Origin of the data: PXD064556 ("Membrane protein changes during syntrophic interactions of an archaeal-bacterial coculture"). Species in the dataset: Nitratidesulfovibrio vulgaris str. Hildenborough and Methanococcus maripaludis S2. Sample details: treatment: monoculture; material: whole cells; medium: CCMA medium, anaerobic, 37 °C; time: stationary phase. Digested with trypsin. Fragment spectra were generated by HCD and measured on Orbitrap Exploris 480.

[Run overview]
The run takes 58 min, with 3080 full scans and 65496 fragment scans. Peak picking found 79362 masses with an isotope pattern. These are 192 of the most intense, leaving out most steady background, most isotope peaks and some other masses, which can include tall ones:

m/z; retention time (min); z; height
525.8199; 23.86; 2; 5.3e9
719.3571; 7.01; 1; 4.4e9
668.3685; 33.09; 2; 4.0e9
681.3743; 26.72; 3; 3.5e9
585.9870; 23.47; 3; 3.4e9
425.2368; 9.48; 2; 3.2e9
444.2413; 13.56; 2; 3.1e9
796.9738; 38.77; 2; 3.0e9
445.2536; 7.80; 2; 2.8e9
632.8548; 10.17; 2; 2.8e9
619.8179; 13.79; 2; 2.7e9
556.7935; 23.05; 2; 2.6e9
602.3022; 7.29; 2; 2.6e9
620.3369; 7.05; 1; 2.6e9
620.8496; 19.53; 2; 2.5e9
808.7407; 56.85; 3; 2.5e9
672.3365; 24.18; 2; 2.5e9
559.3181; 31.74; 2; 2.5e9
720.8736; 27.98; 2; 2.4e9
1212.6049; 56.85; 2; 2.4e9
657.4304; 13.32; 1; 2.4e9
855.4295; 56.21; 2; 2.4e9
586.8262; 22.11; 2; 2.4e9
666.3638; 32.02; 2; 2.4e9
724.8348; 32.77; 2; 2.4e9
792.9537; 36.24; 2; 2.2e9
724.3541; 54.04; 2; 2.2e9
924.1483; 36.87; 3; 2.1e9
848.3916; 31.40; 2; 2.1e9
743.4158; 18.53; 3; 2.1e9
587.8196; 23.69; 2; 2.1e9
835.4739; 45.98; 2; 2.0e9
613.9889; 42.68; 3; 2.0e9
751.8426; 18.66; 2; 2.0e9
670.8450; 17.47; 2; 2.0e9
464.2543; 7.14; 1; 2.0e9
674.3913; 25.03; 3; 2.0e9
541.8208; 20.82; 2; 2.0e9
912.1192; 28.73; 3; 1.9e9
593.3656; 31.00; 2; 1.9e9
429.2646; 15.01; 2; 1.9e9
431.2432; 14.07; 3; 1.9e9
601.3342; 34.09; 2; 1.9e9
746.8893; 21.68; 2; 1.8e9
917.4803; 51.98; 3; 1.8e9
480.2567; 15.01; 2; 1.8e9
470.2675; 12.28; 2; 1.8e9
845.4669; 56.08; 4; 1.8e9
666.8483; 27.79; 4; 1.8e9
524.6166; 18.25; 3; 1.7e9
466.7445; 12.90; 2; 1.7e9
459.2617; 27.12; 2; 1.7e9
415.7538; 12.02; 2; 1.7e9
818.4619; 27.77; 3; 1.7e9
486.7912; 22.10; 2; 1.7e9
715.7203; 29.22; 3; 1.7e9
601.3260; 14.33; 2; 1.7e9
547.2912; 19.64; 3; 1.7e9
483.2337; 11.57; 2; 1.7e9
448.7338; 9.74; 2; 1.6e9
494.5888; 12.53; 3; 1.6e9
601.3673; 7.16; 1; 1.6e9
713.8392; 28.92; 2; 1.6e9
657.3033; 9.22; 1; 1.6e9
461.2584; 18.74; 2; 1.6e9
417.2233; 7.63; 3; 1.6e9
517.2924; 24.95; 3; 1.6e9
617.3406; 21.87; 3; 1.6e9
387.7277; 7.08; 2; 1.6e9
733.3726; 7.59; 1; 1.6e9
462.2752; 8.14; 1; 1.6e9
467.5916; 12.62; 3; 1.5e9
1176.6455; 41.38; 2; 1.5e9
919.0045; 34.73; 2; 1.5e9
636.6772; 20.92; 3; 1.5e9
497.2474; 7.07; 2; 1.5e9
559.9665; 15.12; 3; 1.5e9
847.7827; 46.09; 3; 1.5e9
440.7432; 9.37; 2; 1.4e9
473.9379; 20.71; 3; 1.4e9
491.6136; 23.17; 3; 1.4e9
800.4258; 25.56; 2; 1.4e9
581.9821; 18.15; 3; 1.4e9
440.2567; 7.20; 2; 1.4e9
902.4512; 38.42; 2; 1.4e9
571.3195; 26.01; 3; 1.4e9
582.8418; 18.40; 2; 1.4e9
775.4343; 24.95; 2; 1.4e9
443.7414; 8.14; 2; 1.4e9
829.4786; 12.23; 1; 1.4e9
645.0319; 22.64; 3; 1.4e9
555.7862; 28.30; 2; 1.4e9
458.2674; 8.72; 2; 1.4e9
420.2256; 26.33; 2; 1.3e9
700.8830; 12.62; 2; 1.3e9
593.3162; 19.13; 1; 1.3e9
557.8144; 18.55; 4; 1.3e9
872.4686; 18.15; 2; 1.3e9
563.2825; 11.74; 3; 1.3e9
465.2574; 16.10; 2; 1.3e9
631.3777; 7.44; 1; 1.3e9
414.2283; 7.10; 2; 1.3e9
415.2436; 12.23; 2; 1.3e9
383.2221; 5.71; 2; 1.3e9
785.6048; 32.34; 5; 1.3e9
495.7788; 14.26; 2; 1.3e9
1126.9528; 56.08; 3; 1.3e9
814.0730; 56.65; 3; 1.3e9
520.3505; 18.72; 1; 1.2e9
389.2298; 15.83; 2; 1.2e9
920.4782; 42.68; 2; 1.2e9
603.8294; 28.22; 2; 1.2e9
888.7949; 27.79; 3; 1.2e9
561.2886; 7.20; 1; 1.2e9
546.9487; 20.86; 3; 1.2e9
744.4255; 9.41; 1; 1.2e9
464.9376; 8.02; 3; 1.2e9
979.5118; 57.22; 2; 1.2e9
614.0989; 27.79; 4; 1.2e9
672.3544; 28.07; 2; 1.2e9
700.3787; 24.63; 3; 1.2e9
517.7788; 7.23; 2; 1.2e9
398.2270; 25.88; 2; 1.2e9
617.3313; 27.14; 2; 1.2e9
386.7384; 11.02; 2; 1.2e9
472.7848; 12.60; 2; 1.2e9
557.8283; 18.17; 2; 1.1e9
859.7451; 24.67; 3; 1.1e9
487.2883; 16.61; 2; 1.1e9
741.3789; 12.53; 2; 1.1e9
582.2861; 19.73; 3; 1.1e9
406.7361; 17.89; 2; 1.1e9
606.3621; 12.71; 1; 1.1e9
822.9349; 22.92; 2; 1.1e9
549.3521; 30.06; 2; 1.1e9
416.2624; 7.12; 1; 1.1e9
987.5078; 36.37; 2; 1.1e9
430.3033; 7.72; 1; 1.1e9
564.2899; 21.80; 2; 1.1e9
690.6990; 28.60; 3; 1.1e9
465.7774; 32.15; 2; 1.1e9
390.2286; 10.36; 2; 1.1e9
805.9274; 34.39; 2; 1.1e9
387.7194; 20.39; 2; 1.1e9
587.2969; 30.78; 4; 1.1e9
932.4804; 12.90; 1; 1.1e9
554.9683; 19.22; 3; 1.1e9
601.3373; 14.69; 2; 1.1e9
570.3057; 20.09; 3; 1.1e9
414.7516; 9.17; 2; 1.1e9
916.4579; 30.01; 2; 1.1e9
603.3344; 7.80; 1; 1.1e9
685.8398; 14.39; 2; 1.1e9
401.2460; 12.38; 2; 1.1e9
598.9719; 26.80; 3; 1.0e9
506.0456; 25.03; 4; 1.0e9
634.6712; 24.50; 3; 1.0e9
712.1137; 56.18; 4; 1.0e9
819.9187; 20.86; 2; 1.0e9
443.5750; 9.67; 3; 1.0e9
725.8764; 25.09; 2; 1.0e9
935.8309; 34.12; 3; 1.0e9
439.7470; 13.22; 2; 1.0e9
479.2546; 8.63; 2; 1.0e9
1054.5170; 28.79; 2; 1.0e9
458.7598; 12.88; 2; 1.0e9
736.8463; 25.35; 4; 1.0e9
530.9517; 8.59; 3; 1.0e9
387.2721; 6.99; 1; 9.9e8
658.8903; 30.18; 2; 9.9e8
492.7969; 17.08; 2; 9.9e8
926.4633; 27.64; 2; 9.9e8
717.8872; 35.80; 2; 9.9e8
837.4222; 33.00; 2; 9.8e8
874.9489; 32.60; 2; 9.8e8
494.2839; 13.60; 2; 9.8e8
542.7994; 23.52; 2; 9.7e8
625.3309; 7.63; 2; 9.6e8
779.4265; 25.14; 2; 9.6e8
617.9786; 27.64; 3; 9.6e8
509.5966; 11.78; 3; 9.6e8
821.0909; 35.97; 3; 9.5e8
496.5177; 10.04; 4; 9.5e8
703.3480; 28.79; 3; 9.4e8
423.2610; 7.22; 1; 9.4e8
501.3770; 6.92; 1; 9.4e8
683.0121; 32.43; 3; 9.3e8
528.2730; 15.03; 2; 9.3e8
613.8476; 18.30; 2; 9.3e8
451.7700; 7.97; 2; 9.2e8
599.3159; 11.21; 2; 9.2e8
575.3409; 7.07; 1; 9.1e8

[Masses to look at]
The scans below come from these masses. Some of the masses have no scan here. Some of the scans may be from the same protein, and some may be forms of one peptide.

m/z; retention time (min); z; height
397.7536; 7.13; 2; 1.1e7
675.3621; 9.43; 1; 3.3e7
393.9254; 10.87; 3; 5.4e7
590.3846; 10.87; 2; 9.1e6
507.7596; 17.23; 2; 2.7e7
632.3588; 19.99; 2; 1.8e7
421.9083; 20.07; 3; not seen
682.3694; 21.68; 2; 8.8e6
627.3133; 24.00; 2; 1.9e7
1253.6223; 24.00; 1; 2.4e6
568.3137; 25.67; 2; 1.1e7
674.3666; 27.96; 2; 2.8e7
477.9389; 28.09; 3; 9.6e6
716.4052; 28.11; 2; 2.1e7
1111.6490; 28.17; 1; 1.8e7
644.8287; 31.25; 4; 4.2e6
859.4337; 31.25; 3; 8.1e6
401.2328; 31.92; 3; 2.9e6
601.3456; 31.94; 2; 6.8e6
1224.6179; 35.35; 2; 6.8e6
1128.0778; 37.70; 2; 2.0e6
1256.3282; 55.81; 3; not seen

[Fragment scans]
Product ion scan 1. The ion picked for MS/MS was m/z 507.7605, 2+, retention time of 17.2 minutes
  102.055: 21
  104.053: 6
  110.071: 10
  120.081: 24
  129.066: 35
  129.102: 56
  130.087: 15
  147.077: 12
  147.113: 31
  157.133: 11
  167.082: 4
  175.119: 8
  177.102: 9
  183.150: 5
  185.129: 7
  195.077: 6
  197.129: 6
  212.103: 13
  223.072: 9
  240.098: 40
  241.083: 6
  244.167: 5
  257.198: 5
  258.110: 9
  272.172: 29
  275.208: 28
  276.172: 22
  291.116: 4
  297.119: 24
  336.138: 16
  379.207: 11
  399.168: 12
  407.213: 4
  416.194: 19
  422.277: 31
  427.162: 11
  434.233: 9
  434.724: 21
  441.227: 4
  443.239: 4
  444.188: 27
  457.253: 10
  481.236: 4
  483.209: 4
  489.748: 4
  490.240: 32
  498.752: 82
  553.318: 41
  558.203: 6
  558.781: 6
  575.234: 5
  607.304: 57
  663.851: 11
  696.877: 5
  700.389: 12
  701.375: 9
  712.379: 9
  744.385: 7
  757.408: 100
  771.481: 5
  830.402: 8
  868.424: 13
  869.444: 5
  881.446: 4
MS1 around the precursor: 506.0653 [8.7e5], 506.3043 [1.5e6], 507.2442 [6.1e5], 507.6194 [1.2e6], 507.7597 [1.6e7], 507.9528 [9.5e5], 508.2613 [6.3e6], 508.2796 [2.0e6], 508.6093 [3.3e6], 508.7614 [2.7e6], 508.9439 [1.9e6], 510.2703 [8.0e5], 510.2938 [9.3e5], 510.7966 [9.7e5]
Fragment ions:
- 147.11: y1
- 275.21: y2
- 422.28: y3
- 553.32: y4
- 700.39: y5
- 757.41: y6
- 379.21: y6(2+)
- 443.24: y7(2+)
- 258.11: b2
- 129.10: y1-H2O
- 130.09: y1-NH3
- 257.20: y2-H2O
- 434.72: y7-NH3(2+)
- 240.10: b2-H2O
- 241.08: b2-NH3
- 297.12: b3-H2O
- 444.19: b4-H2O
- 575.23: b5-H2O
- 102.06: a1
- 498.75: p-H2O(2+)
- 276.17: internal FK
- 336.14: internal GFM
- 407.21: internal MFK
- 483.21: internal GFMF
- 104.05: imm M
- 120.08: imm F
Best candidate: EQGFMFKK
Chance of being right: 99%
From: Molybdenum cofactor biosynthesis protein:MoeA N-terminal region, domain I and II:MoeA C-terminal, domain IV (MMP0545, Q6LZS8)

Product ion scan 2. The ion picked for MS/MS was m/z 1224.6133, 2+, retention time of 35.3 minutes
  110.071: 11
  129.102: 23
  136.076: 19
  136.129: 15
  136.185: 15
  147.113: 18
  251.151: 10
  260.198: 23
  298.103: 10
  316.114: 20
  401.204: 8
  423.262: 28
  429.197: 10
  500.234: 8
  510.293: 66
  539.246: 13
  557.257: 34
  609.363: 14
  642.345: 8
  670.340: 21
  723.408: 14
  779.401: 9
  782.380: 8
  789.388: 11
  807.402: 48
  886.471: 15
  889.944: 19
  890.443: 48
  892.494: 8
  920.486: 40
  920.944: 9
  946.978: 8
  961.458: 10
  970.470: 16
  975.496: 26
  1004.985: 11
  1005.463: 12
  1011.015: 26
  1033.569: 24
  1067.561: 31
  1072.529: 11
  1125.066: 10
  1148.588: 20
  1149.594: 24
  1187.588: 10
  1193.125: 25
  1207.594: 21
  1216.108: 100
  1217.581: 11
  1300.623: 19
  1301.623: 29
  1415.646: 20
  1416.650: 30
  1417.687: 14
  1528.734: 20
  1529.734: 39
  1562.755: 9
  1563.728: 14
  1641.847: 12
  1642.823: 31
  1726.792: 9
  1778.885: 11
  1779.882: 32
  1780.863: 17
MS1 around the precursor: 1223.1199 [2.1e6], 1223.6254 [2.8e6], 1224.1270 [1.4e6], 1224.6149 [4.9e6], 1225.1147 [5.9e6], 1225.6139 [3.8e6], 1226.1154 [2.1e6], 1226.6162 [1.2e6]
Fragment ions:
- 147.11: y1
- 260.20: y2
- 423.26: y3
- 510.29: y4
- 609.36: y5
- 723.41: y6
- 886.47: y7
- 1072.53: y9
- 1300.62: y11
- 1415.65: y12
- 1528.73: y13
- 1778.89: y15
- 889.94: y15(2+)
- 316.11: b3
- 429.20: b4
- 500.23: b5
- 557.26: b6
- 670.34: b7
- 807.40: b8
- 920.49: b9
- 1033.57: b10
- 1148.59: b11
- 1562.76: b15
- 129.10: y1-H2O
- 298.10: b3-H2O
- 539.25: b6-H2O
- 789.39: b8-H2O
- 961.46: b18-NH3(2+)
- 401.20: a4
- 642.35: a7
- 779.40: a8
- 892.49: a9
- 1216.11: p-NH3(2+)
- 251.15: internal IH
- 110.07: imm H
- 136.08: imm Y
- 1149.59: b11 13C
- 1301.62: y11 13C
- 1416.65: y12 13C
Best candidate: EADIAGIHLLDNNGEYNVSYLK
Chance of being right: 99%
From: Molybdenum cofactor biosynthesis protein:MoeA N-terminal region, domain I and II:MoeA C-terminal, domain IV (MMP0545, Q6LZS8)

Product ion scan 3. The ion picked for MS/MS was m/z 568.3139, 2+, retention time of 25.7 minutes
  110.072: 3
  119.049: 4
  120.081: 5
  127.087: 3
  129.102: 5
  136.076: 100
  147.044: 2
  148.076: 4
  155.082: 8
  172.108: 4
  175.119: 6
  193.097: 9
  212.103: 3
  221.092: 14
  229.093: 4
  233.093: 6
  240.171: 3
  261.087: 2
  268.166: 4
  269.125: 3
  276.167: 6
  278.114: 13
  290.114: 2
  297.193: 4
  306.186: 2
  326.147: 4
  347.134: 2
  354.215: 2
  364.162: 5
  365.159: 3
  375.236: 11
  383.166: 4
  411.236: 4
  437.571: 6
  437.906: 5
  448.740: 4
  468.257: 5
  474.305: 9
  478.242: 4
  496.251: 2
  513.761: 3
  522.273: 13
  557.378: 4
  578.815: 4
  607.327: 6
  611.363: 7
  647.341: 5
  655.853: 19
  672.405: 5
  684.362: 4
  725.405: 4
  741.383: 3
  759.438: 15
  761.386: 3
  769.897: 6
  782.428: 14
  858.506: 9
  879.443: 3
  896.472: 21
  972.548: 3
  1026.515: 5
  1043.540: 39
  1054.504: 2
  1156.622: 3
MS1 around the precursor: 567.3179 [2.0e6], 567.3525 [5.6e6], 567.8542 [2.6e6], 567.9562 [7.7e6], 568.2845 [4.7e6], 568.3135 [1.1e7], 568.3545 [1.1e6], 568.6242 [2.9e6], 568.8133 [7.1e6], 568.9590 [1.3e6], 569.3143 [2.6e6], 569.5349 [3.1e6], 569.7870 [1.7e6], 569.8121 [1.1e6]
Fragment ions:
- 175.12: y1
- 557.38: y5
- 672.41: y6
- 759.44: y7
- 858.51: y8
- 972.55: y9
- 278.11: b2
- 261.09: b2-NH3
- 136.08: imm Y
Best candidate: YNVSDAVLVR
Chance of being right: 99%
From: Molybdenum cofactor biosynthesis protein:MoeA N-terminal region, domain I and II:MoeA C-terminal, domain IV (MMP0545, Q6LZS8)

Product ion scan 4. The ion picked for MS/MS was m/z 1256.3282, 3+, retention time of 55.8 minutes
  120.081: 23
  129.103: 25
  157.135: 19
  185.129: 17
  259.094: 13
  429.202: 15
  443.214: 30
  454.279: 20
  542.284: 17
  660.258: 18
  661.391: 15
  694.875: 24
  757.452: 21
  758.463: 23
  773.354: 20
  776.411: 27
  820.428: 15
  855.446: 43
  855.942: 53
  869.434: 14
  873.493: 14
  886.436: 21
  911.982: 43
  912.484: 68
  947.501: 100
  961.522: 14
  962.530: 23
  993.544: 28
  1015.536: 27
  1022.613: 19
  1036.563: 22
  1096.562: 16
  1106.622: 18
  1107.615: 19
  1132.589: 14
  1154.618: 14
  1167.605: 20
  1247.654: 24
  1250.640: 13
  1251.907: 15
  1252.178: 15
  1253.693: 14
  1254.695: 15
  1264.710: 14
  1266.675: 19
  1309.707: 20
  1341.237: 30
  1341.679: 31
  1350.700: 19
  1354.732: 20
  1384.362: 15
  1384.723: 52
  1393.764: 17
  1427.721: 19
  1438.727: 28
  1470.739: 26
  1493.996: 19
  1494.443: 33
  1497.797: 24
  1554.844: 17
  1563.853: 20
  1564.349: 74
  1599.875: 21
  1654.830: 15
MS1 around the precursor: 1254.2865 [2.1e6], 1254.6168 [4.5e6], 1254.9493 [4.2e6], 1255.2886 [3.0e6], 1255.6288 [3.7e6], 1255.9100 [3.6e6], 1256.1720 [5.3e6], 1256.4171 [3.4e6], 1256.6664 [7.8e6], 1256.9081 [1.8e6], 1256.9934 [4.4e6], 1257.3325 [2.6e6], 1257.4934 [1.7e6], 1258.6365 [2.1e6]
Fragment ions:
- 454.28: y4
- 1022.61: y10
- 1264.71: y12
- 1393.76: y13
- 1154.62: y23(2+)
- 1384.72: y29(2+)
- 1497.80: y31(2+)
- 660.26: b6
- 773.35: b7
- 886.44: b8
- 129.10: y1-H2O
- 1654.83: b18-H2O
- 1250.64: p-NH3(3+)
Best candidate: AMNEDVILLSGGTSAGVGDLTSTAIEELGGEILVHGIK
Chance of being right: 60%
Alternatives: anything else, 40%
From: Molybdenum cofactor biosynthesis protein:MoeA N-terminal region, domain I and II:MoeA C-terminal, domain IV (MMP0545, Q6LZS8), if the peptide is right

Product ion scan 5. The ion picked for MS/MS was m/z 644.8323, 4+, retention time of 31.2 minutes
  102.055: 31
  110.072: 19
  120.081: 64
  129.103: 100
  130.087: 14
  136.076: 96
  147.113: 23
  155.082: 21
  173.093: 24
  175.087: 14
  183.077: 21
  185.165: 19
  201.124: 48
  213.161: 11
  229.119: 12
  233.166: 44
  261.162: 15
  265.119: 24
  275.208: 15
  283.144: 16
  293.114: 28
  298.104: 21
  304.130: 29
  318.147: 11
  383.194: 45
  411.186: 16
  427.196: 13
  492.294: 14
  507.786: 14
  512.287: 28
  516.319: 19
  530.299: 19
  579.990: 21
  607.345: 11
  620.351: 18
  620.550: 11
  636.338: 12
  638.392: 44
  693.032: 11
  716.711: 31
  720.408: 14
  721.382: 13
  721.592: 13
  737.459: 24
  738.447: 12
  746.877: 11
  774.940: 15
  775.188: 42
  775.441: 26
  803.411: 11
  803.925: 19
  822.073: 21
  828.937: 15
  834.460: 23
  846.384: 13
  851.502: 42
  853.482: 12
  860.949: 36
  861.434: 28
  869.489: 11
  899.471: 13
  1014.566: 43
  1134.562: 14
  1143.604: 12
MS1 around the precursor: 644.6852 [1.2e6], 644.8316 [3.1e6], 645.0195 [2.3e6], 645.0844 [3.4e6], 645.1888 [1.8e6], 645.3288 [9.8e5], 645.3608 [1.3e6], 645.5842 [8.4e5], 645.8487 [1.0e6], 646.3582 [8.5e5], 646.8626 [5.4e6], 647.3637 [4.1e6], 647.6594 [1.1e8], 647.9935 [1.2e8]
Against scan 2, the neutral mass is about 128.09 Da heavier. The peaks in common include scan 2's y1. Shifted by that mass: scan 2's y4 to 638.39 (y5 here), y5 to 737.46 (y6 here), y6 to 851.50 (y7 here), y7 to 1014.57 (y8 here).
Fragment ions:
- 147.11: y1
- 275.21: y2
- 638.39: y5
- 737.46: y6
- 851.50: y7
- 1014.57: y8
- 507.79: y8(2+)
- 1143.60: y9
- 693.03: y18(3+)
- 716.71: y19(3+)
- 129.10: y1-H2O
- 130.09: y1-NH3
- 183.08: b2-H2O
- 298.10: b3-H2O
- 411.19: b4-H2O
- 102.06: a1
- 173.09: a2
- 110.07: imm H
- 136.08: imm Y
Best candidate: EADIAGIHLLDNNGEYNVSYLKK
Chance of being right: 90%
From: Molybdenum cofactor biosynthesis protein:MoeA N-terminal region, domain I and II:MoeA C-terminal, domain IV (MMP0545, Q6LZS8)

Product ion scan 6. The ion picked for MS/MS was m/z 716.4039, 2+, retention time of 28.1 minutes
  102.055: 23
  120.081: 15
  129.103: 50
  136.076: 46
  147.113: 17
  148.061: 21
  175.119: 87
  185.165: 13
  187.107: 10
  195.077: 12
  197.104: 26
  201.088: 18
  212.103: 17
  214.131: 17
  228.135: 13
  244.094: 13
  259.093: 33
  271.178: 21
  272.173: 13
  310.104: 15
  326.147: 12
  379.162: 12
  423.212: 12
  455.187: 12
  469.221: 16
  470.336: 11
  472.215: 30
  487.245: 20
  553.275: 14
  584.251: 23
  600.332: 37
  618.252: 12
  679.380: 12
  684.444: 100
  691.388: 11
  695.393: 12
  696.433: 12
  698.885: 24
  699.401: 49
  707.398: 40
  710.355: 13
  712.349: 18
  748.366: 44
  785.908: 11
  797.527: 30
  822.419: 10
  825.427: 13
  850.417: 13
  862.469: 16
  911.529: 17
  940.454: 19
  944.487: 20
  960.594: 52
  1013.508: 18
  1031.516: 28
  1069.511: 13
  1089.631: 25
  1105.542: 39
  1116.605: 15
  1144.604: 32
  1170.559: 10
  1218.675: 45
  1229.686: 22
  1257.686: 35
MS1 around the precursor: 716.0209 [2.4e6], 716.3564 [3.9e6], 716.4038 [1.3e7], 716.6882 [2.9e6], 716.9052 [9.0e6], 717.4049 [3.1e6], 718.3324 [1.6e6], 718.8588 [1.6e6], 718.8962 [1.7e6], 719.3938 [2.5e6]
Fragment ions:
- 175.12: y1
- 684.44: y6
- 797.53: y7
- 960.59: y8
- 1089.63: y9
- 1218.68: y10
- 214.13: b2
- 472.22: b4
- 748.37: b6
- 423.21: b7(2+)
- 944.49: b8
- 1031.52: b9
- 1144.60: b10
- 1257.69: b11
- 271.18: y2-NH3
- 679.38: y11-NH3(2+)
- 197.10: b2-NH3
- 326.15: b3-NH3
- 455.19: b4-NH3
- 618.25: b5-NH3
- 1013.51: b9-H2O
- 1116.61: a10
- 1229.69: a11
- 707.40: p-H2O(2+)
- 187.11: internal VS
- 259.09: internal EE
- 102.06: imm E
- 136.08: imm Y
Best candidate: GREEYLPVSIIR
Chance of being right: 99%
From: Molybdenum cofactor biosynthesis protein:MoeA N-terminal region, domain I and II:MoeA C-terminal, domain IV (MMP0545, Q6LZS8)

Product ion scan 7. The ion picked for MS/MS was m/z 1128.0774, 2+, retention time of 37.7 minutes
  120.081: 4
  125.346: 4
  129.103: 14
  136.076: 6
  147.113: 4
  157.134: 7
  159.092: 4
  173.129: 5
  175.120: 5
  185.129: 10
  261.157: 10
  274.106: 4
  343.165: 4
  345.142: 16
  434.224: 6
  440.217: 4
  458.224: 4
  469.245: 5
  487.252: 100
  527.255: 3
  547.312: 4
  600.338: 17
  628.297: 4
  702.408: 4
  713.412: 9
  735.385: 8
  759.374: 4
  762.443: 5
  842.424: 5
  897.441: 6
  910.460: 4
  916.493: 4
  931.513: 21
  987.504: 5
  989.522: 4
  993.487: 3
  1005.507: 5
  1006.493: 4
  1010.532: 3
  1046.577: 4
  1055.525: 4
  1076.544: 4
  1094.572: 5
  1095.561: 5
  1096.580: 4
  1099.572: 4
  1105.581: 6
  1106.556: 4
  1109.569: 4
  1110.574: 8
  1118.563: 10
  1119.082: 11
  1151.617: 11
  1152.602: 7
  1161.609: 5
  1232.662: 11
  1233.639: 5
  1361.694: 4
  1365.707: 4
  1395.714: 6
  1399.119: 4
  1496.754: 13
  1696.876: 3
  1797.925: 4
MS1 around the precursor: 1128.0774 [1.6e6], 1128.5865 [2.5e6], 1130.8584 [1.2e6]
Fragment ions:
- 147.11: y1
- 261.16: y2
- 487.25: y4
- 600.34: y5
- 713.41: y6
- 1046.58: y9
- 1161.61: y10
- 1232.66: y11
- 1395.71: y12
- 1496.75: y13
- 1696.88: y15
- 1797.93: y16
- 1099.57: y20(2+)
- 274.11: b3
- 345.14: b4
- 458.22: b5
- 759.37: b8
- 129.10: y1-H2O
- 469.25: y4-H2O
- 440.22: b5-H2O
- 628.30: b7-H2O
- 842.42: b9-H2O
- 1005.51: b10-H2O
- 1076.54: b11-H2O
- 1119.08: p-H2O(2+)
- 157.13: internal AI-CO
- 185.13: internal AI
- 136.08: imm Y
Best candidate: GSEAITSLTYADGYIIIPENK
Chance of being right: 99%
From: Molybdenum cofactor biosynthesis protein:MoeA N-terminal region, domain I and II:MoeA C-terminal, domain IV (MMP0545, Q6LZS8)

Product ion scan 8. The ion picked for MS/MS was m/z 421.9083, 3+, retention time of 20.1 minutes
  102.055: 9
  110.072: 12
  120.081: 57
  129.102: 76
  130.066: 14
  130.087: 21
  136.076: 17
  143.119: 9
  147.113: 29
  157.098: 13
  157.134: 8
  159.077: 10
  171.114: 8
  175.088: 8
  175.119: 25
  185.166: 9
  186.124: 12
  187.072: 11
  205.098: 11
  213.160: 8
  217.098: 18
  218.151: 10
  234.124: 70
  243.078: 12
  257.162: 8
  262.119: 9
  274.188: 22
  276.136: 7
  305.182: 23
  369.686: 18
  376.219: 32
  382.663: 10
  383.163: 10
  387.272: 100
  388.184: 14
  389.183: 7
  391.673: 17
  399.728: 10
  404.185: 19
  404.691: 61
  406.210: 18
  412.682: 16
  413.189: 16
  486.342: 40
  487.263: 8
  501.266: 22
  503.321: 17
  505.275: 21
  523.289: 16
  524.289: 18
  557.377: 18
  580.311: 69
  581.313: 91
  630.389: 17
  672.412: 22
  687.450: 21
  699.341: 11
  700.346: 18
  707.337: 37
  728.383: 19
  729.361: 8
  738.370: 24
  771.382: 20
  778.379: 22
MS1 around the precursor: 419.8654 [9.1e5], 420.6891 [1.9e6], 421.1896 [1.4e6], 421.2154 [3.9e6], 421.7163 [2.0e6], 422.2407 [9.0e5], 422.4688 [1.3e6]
Compared with scan 3, this peptide measures about 128.09 Da heavier. Shared peaks include scan 3's y1, y5 and y6. Moved by the same mass: scan 3's b2 to 406.21 (b3 here).
Fragment ions:
- 175.12: y1
- 274.19: y2
- 387.27: y3
- 486.34: y4
- 557.38: y5
- 672.41: y6
- 406.21: b3
- 505.28: b4
- 707.34: b6
- 778.38: b7
- 257.16: y2-NH3
- 389.18: b3-NH3
- 487.26: b4-H2O
- 136.08: imm Y
Best candidate: KYNVSDAVLVR
Chance of being right: 99%
From: Molybdenum cofactor biosynthesis protein:MoeA N-terminal region, domain I and II:MoeA C-terminal, domain IV (MMP0545, Q6LZS8)
Probably mixed in: NFGFAGTK, 2+, precursor 421.22. Ions: y1 147.11, b2 262.12, y3 305.18, y4 376.22, y5 523.29, y6 580.31

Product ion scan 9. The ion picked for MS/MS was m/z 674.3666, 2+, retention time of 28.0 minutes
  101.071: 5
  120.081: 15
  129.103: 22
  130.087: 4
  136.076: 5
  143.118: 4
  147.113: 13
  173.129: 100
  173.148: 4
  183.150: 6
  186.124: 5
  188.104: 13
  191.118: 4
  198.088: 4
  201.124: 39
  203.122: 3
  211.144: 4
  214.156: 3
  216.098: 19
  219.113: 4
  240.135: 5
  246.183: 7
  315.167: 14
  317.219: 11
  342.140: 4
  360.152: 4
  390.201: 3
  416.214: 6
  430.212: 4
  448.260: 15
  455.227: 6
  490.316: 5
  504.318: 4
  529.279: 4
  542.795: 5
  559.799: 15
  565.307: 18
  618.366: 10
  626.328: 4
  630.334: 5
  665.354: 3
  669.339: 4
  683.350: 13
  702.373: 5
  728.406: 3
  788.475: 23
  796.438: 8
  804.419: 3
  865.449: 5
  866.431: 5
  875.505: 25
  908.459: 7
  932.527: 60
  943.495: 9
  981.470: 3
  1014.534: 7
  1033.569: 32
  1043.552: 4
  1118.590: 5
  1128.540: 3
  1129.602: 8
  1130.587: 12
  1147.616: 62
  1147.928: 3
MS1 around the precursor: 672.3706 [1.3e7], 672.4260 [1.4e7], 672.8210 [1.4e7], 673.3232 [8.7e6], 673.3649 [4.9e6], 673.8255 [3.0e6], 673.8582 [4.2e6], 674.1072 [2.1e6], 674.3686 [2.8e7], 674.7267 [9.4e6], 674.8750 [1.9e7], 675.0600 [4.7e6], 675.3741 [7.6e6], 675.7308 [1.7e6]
Fragment ions:
- 147.11: y1
- 246.18: y2
- 317.22: y3
- 448.26: y4
- 618.37: y6
- 788.48: y8
- 875.51: y9
- 932.53: y10
- 1033.57: y11
- 1147.62: y12
- 201.12: b2
- 315.17: b3
- 416.21: b4
- 129.10: y1-H2O
- 130.09: y1-NH3
- 1129.60: y12-H2O
- 1130.59: y12-NH3
- 565.31: y12-H2O(2+)
- 455.23: b5-H2O
- 173.13: a2
- 188.10: internal NT-CO
- 198.09: internal NT-H2O
- 216.10: internal NT
- 360.15: internal NTGS
Best candidate: TVNTGSLGGIMAVK
Chance of being right: 90%
From: Molybdenum cofactor biosynthesis protein:MoeA N-terminal region, domain I and II:MoeA C-terminal, domain IV (MMP0545, Q6LZS8)

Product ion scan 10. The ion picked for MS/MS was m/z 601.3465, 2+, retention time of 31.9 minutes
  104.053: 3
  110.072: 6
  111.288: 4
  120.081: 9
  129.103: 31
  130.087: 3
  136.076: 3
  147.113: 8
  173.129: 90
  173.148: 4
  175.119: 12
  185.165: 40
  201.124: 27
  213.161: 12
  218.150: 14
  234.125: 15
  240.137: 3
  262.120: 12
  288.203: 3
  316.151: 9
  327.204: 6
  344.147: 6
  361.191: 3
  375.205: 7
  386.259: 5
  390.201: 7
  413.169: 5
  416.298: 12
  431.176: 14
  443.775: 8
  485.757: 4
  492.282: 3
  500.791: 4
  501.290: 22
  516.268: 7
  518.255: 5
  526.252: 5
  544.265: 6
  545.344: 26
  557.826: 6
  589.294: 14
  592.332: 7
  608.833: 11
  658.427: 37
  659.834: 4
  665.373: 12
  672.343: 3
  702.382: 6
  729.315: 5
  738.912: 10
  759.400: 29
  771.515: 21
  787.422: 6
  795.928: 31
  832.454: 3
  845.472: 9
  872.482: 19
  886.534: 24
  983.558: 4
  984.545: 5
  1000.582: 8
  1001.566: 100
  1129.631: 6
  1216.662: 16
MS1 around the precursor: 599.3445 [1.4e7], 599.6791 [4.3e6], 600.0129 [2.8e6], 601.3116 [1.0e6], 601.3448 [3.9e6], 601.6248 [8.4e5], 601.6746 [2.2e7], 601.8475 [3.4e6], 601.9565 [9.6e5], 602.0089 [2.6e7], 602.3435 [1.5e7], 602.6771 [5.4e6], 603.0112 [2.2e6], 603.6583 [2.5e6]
Fragment ions:
- 175.12: y1
- 288.20: y2
- 416.30: y3
- 545.34: y4
- 658.43: y5
- 771.52: y6
- 386.26: y6(2+)
- 886.53: y7
- 443.78: y7(2+)
- 1001.57: y8
- 501.29: y8(2+)
- 557.83: y9(2+)
- 201.12: b2
- 316.15: b3
- 431.18: b4
- 544.27: b5
- 983.56: y8-H2O
- 984.55: y8-NH3
- 492.28: y8-H2O(2+)
- 413.17: b4-H2O
- 526.25: b5-H2O
- 173.13: a2
- 516.27: a5
- 592.33: p-H2O(2+)
- 344.15: internal IDD
Best candidate: SIDDLIEKIR
Chance of being right: 99%
From: Molybdenum cofactor biosynthesis protein:MoeA N-terminal region, domain I and II:MoeA C-terminal, domain IV (MMP0545, Q6LZS8)
Probably mixed in: LVNFLSEKLGIAQGDAK, 3+, precursor 601.68. Ions: y1 147.11, b2 213.16, y2 218.15, b3 327.20, y4 390.20, y5 518.26, y6 589.29, y7 702.38, y8 759.40, y9 872.48, y10 1000.58, y11 1129.63, y12 1216.66

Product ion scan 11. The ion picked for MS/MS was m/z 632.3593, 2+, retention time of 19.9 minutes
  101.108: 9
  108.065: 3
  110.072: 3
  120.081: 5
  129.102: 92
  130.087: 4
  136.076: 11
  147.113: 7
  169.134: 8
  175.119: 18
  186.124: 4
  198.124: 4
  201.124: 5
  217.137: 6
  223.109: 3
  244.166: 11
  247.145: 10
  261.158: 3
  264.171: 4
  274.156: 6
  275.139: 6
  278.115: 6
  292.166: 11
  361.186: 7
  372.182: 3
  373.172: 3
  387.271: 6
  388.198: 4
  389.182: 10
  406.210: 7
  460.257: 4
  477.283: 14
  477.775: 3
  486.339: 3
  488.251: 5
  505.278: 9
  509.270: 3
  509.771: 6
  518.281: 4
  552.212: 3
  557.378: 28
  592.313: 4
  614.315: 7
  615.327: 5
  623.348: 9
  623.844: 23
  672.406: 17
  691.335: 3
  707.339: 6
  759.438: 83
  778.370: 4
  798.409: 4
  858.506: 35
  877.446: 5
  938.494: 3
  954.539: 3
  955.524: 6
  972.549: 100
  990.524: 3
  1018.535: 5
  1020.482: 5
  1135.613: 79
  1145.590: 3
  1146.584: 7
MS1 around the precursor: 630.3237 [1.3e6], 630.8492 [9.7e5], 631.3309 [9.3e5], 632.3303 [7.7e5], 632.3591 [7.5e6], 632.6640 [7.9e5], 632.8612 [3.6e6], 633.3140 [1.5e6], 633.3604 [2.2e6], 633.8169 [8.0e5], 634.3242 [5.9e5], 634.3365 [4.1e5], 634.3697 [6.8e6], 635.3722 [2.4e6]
Same neutral mass as scan 8, in a different charge state and at about the same time. Shared peaks include scan 8's b4, b6, b7, y1, y3, y4, y5 and y6.
Fragment ions:
- 175.12: y1
- 387.27: y3
- 486.34: y4
- 557.38: y5
- 672.41: y6
- 759.44: y7
- 858.51: y8
- 972.55: y9
- 1135.61: y10
- 292.17: b2
- 406.21: b3
- 505.28: b4
- 592.31: b5
- 707.34: b6
- 778.37: b7
- 877.45: b8
- 990.52: b9
- 954.54: y9-H2O
- 955.52: y9-NH3
- 477.78: y9-H2O(2+)
- 274.16: b2-H2O
- 275.14: b2-NH3
- 388.20: b3-H2O
- 389.18: b3-NH3
- 488.25: b4-NH3
- 101.11: a1
- 264.17: a2
- 477.28: a4
- 623.35: p-H2O(2+)
- 623.84: p-NH3(2+)
- 278.12: internal YN
- 373.17: internal VSDA
- 136.08: imm Y
Best candidate: KYNVSDAVLVR
Chance of being right: 99%
From: Molybdenum cofactor biosynthesis protein:MoeA N-terminal region, domain I and II:MoeA C-terminal, domain IV (MMP0545, Q6LZS8)

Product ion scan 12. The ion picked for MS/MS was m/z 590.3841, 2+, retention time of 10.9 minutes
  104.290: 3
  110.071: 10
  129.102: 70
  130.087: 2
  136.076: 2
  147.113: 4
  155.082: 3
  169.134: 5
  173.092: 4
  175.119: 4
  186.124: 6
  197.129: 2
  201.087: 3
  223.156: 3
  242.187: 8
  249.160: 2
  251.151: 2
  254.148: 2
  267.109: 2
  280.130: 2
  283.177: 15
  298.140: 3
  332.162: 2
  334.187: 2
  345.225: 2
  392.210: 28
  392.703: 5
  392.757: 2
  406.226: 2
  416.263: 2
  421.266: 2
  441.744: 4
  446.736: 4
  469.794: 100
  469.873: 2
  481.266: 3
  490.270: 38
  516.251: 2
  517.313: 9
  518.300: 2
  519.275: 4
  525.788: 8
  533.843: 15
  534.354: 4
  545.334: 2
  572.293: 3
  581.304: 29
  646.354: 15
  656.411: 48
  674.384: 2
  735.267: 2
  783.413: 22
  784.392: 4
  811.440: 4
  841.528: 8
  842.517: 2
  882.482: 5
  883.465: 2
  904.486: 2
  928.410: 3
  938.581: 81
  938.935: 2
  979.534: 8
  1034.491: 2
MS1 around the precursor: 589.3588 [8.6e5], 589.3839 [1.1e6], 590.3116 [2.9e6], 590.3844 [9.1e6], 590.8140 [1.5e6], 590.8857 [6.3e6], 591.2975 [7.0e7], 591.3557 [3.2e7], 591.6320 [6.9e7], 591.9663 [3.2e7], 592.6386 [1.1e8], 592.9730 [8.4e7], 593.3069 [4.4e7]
Fragment ions:
- 175.12: y1
- 345.23: y3
- 656.41: y6
- 392.76: y7(2+)
- 841.53: y8
- 421.27: y8(2+)
- 938.58: y9
- 469.79: y9(2+)
- 533.84: y10(2+)
- 242.19: b2
- 155.08: internal PG
- 186.12: internal GK
- 283.18: internal KPG
Best candidate: IKPGKPTIIGR
Chance of being right: 99%
From: Molybdenum cofactor biosynthesis protein:MoeA N-terminal region, domain I and II:MoeA C-terminal, domain IV (MMP0545, Q6LZS8)

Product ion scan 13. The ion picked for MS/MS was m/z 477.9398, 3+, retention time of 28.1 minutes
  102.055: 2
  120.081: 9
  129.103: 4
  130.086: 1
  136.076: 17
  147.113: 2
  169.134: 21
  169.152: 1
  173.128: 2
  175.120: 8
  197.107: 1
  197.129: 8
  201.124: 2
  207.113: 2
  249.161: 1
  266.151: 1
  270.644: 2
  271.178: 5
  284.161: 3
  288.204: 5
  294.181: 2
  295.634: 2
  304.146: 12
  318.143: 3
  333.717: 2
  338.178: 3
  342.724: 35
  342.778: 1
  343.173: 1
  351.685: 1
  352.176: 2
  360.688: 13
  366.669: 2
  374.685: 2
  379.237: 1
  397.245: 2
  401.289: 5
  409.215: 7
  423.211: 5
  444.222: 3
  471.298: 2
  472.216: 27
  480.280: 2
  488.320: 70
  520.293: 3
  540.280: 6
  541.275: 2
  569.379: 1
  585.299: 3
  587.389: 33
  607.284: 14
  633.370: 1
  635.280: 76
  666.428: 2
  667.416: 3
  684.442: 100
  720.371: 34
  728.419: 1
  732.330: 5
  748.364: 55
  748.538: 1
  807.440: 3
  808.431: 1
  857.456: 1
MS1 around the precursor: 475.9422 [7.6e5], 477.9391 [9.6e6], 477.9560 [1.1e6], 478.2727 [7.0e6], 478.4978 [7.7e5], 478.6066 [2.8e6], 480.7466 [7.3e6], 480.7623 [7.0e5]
Same neutral mass as scan 6, at another charge and at about the same time. The peaks in common include scan 6's b4, b6, b7(2+), y1 and y6.
Fragment ions:
- 175.12: y1
- 288.20: y2
- 401.29: y3
- 488.32: y4
- 587.39: y5
- 684.44: y6
- 342.72: y6(2+)
- 343.17: b3
- 472.22: b4
- 635.28: b5
- 318.14: b5(2+)
- 748.36: b6
- 374.69: b6(2+)
- 423.21: b7(2+)
- 271.18: y2-NH3
- 471.30: y4-NH3
- 569.38: y5-H2O
- 666.43: y6-H2O
- 667.42: y6-NH3
- 333.72: y6-H2O(2+)
- 444.22: a4
- 607.28: a5
- 720.37: a6
- 169.13: internal PV-CO
- 173.13: internal SI-CO
- 197.13: internal PV
- 201.12: internal SI
- 266.15: internal PVS-H2O
- 284.16: internal PVS
- 397.25: internal LPVS
- 102.06: imm E
- 136.08: imm Y
Best candidate: GREEYLPVSIIR
Chance of being right: 99%
From: Molybdenum cofactor biosynthesis protein:MoeA N-terminal region, domain I and II:MoeA C-terminal, domain IV (MMP0545, Q6LZS8)

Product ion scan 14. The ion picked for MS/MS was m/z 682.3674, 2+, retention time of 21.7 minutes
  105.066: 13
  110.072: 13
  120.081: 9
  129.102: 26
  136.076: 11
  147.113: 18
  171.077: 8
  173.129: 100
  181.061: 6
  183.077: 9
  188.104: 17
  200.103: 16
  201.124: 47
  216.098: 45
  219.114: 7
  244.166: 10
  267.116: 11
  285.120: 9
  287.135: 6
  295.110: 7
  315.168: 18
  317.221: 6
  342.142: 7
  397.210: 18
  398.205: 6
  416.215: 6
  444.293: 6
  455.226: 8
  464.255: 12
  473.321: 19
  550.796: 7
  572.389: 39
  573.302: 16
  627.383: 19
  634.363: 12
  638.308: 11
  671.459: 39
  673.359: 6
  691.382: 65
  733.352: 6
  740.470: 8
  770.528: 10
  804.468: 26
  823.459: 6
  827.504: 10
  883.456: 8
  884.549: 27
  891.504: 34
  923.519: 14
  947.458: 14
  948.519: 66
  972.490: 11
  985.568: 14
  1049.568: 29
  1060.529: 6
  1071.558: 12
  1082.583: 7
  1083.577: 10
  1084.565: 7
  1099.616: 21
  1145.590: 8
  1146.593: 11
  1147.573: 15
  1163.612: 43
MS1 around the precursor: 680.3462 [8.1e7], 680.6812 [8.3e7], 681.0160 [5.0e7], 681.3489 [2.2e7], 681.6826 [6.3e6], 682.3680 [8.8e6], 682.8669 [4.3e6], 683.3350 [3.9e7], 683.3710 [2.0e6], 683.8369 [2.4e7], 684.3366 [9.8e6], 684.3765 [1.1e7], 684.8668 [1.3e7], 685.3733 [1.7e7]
Against scan 9, the neutral mass is about 16.00 Da heavier. Shared peaks include scan 9's b2, b3, b4, y1 and y3. Moved by the same mass: that scan's y4 to 464.26, y6 to 634.36, y8 to 804.47, y9 to 891.50, y10 to 948.52.
Fragment ions:
- 147.11: y1
- 317.22: y3
- 464.26: y4
- 634.36: y6
- 691.38: y7
- 804.47: y8
- 891.50: y9
- 948.52: y10
- 1049.57: y11
- 1163.61: y12
- 201.12: b2
- 315.17: b3
- 416.22: b4
- 673.36: b7
- 129.10: y1-H2O
- 627.38: y7-CH4SO
- 740.47: y8-CH4SO
- 827.50: y9-CH4SO
- 985.57: y11-CH4SO
- 1099.62: y12-CH4SO
- 1146.59: y12-NH3
- 573.30: y12-H2O(2+)
- 398.21: b4-H2O
- 455.23: b5-H2O
- 883.46: b10-NH3
- 173.13: a2
- 188.10: internal NT-CO
- 216.10: internal NT
Best candidate: TVNTGSLGGIM[Oxidation]AVK
Chance of being right: 99%
From: Molybdenum cofactor biosynthesis protein:MoeA N-terminal region, domain I and II:MoeA C-terminal, domain IV (MMP0545, Q6LZS8)
Probably mixed in: AQSLNM[Oxidation]KDSGLNVVVGLRK, 3+, precursor 682.38. Ions: b2 200.10, b3 287.14, y4 473.32, y5 572.39, y6 671.46, y7 770.53

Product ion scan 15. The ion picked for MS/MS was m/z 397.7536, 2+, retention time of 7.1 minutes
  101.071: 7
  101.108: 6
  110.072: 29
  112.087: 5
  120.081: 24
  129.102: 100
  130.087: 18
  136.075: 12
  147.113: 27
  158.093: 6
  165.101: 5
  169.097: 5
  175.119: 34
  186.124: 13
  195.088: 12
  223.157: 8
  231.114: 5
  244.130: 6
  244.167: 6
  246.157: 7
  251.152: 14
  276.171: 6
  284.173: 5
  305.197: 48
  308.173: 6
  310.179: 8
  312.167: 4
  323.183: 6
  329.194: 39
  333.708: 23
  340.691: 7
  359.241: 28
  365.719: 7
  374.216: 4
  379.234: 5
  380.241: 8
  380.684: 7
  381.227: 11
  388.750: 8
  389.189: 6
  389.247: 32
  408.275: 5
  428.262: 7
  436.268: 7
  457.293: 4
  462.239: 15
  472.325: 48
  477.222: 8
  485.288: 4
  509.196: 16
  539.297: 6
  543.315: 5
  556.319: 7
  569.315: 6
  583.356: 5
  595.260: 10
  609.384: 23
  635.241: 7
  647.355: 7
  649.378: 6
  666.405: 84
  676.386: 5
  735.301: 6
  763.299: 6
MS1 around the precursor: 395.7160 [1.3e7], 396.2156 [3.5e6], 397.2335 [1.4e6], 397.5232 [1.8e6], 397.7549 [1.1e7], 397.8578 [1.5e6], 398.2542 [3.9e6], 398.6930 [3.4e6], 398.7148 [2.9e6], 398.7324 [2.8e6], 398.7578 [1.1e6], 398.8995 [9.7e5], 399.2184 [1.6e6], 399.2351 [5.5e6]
Fragment ions:
- 175.12: y1
- 246.16: y2
- 359.24: y3
- 472.33: y4
- 609.38: y5
- 305.20: y5(2+)
- 666.41: y6
- 333.71: y6(2+)
- 186.12: b2
- 323.18: b3
- 436.27: b4
- 158.09: y1-NH3
- 649.38: y6-NH3
- 169.10: b2-NH3
- 101.11: a1
- 408.28: a4
- 388.75: p-H2O(2+)
- 195.09: internal GH
- 223.16: internal HI-CO
- 251.15: internal HI
- 308.17: internal GHI
- 110.07: imm H
- 112.09: imm R-NH3
Best candidate: KGHILAR
Chance of being right: 99%
From: Molybdenum cofactor biosynthesis protein:MoeA N-terminal region, domain I and II:MoeA C-terminal, domain IV (MMP0545, Q6LZS8)

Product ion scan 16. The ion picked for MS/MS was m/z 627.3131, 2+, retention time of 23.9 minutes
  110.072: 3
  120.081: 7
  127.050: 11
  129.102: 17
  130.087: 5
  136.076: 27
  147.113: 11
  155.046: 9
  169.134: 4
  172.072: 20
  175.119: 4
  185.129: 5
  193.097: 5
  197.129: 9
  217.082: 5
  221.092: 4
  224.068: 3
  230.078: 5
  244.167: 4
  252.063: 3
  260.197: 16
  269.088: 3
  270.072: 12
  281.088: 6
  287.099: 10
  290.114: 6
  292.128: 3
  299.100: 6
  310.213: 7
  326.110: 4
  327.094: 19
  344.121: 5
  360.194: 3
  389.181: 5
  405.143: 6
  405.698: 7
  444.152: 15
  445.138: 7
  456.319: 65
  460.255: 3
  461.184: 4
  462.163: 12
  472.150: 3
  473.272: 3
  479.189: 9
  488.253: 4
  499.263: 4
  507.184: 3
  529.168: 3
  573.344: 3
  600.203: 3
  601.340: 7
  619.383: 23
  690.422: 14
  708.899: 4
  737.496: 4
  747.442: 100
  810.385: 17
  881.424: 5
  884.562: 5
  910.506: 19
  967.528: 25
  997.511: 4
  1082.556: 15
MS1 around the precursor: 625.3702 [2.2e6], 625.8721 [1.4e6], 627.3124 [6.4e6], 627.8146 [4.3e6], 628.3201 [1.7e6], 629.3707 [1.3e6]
Fragment ions:
- 147.11: y1
- 260.20: y2
- 456.32: y4
- 619.38: y5
- 690.42: y6
- 747.44: y7
- 910.51: y8
- 967.53: y9
- 1082.56: y10
- 172.07: b2
- 287.10: b3
- 344.12: b4
- 507.18: b5
- 129.10: y1-H2O
- 130.09: y1-NH3
- 155.05: b2-NH3
- 269.09: b3-H2O
- 270.07: b3-NH3
- 326.11: b4-H2O
- 327.09: b4-NH3
- 479.19: a5
- 169.13: internal PV-CO
- 193.10: internal GY-CO
- 197.13: internal PV
- 221.09: internal GY
- 230.08: internal ND
- 292.13: internal YGA
- 310.21: internal PVL
- 360.19: internal YPV
- 389.18: internal GAYP
- 136.08: imm Y
Best candidate: GNDGYGAYPVLK
Chance of being right: 99%
From: Molybdenum cofactor biosynthesis protein:MoeA N-terminal region, domain I and II:MoeA C-terminal, domain IV (MMP0545, Q6LZS8)
Probably mixed in: KVIVTPVFLAPGNHTER, 3+, precursor 626.69. Ions: y1 175.12, b7 737.50, y7 810.39, y8 881.42, b8 884.56

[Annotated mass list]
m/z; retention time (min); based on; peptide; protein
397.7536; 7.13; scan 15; KGHILAR; Molybdenum cofactor biosynthesis protein:MoeA N-terminal region, domain I and II:MoeA C-terminal, domain IV (Q6LZS8)
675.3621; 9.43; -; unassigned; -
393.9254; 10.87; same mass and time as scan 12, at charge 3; IKPGKPTIIGR; Molybdenum cofactor biosynthesis protein:MoeA N-terminal region, domain I and II:MoeA C-terminal, domain IV (Q6LZS8)
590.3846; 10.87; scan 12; IKPGKPTIIGR; Molybdenum cofactor biosynthesis protein:MoeA N-terminal region, domain I and II:MoeA C-terminal, domain IV (Q6LZS8)
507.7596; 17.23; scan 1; EQGFMFKK; Molybdenum cofactor biosynthesis protein:MoeA N-terminal region, domain I and II:MoeA C-terminal, domain IV (Q6LZS8)
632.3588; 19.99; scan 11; KYNVSDAVLVR; Molybdenum cofactor biosynthesis protein:MoeA N-terminal region, domain I and II:MoeA C-terminal, domain IV (Q6LZS8)
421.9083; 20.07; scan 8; KYNVSDAVLVR; Molybdenum cofactor biosynthesis protein:MoeA N-terminal region, domain I and II:MoeA C-terminal, domain IV (Q6LZS8)
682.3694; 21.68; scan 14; TVNTGSLGGIM[Oxidation]AVK; Molybdenum cofactor biosynthesis protein:MoeA N-terminal region, domain I and II:MoeA C-terminal, domain IV (Q6LZS8)
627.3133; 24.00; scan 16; GNDGYGAYPVLK; Molybdenum cofactor biosynthesis protein:MoeA N-terminal region, domain I and II:MoeA C-terminal, domain IV (Q6LZS8)
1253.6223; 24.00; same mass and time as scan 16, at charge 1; GNDGYGAYPVLK; Molybdenum cofactor biosynthesis protein:MoeA N-terminal region, domain I and II:MoeA C-terminal, domain IV (Q6LZS8)
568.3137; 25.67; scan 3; YNVSDAVLVR; Molybdenum cofactor biosynthesis protein:MoeA N-terminal region, domain I and II:MoeA C-terminal, domain IV (Q6LZS8)
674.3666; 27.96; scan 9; TVNTGSLGGIMAVK; Molybdenum cofactor biosynthesis protein:MoeA N-terminal region, domain I and II:MoeA C-terminal, domain IV (Q6LZS8)
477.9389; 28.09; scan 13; GREEYLPVSIIR; Molybdenum cofactor biosynthesis protein:MoeA N-terminal region, domain I and II:MoeA C-terminal, domain IV (Q6LZS8)
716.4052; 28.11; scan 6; GREEYLPVSIIR; Molybdenum cofactor biosynthesis protein:MoeA N-terminal region, domain I and II:MoeA C-terminal, domain IV (Q6LZS8)
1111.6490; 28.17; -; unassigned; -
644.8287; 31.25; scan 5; EADIAGIHLLDNNGEYNVSYLKK; Molybdenum cofactor biosynthesis protein:MoeA N-terminal region, domain I and II:MoeA C-terminal, domain IV (Q6LZS8)
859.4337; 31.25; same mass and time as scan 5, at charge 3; EADIAGIHLLDNNGEYNVSYLKK; Molybdenum cofactor biosynthesis protein:MoeA N-terminal region, domain I and II:MoeA C-terminal, domain IV (Q6LZS8)
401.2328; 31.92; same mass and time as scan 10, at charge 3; SIDDLIEKIR; Molybdenum cofactor biosynthesis protein:MoeA N-terminal region, domain I and II:MoeA C-terminal, domain IV (Q6LZS8)
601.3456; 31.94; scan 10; SIDDLIEKIR; Molybdenum cofactor biosynthesis protein:MoeA N-terminal region, domain I and II:MoeA C-terminal, domain IV (Q6LZS8)
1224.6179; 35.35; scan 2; EADIAGIHLLDNNGEYNVSYLK; Molybdenum cofactor biosynthesis protein:MoeA N-terminal region, domain I and II:MoeA C-terminal, domain IV (Q6LZS8)
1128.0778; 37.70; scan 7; GSEAITSLTYADGYIIIPENK; Molybdenum cofactor biosynthesis protein:MoeA N-terminal region, domain I and II:MoeA C-terminal, domain IV (Q6LZS8)
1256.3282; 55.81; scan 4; AMNEDVILLSGGTSAGVGDLTSTAIEELGGEILVHGIK (uncertain); Molybdenum cofactor biosynthesis protein:MoeA N-terminal region, domain I and II:MoeA C-terminal, domain IV (Q6LZS8), if the peptide is right

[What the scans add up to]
- Scans 1, 2, 3, 5, 6, 7, 8, 9, 10, 11, 12, 13, 14, 15 and 16: 12 peptides of Molybdenum cofactor biosynthesis protein:MoeA N-terminal region, domain I and II:MoeA C-terminal, domain IV (MMP0545, Q6LZS8). These scans cover residues 281-291, 335-379, 415-435, 438-470, 475-482 and 488-497 of its 616 residues. Scan 4 may belong here too.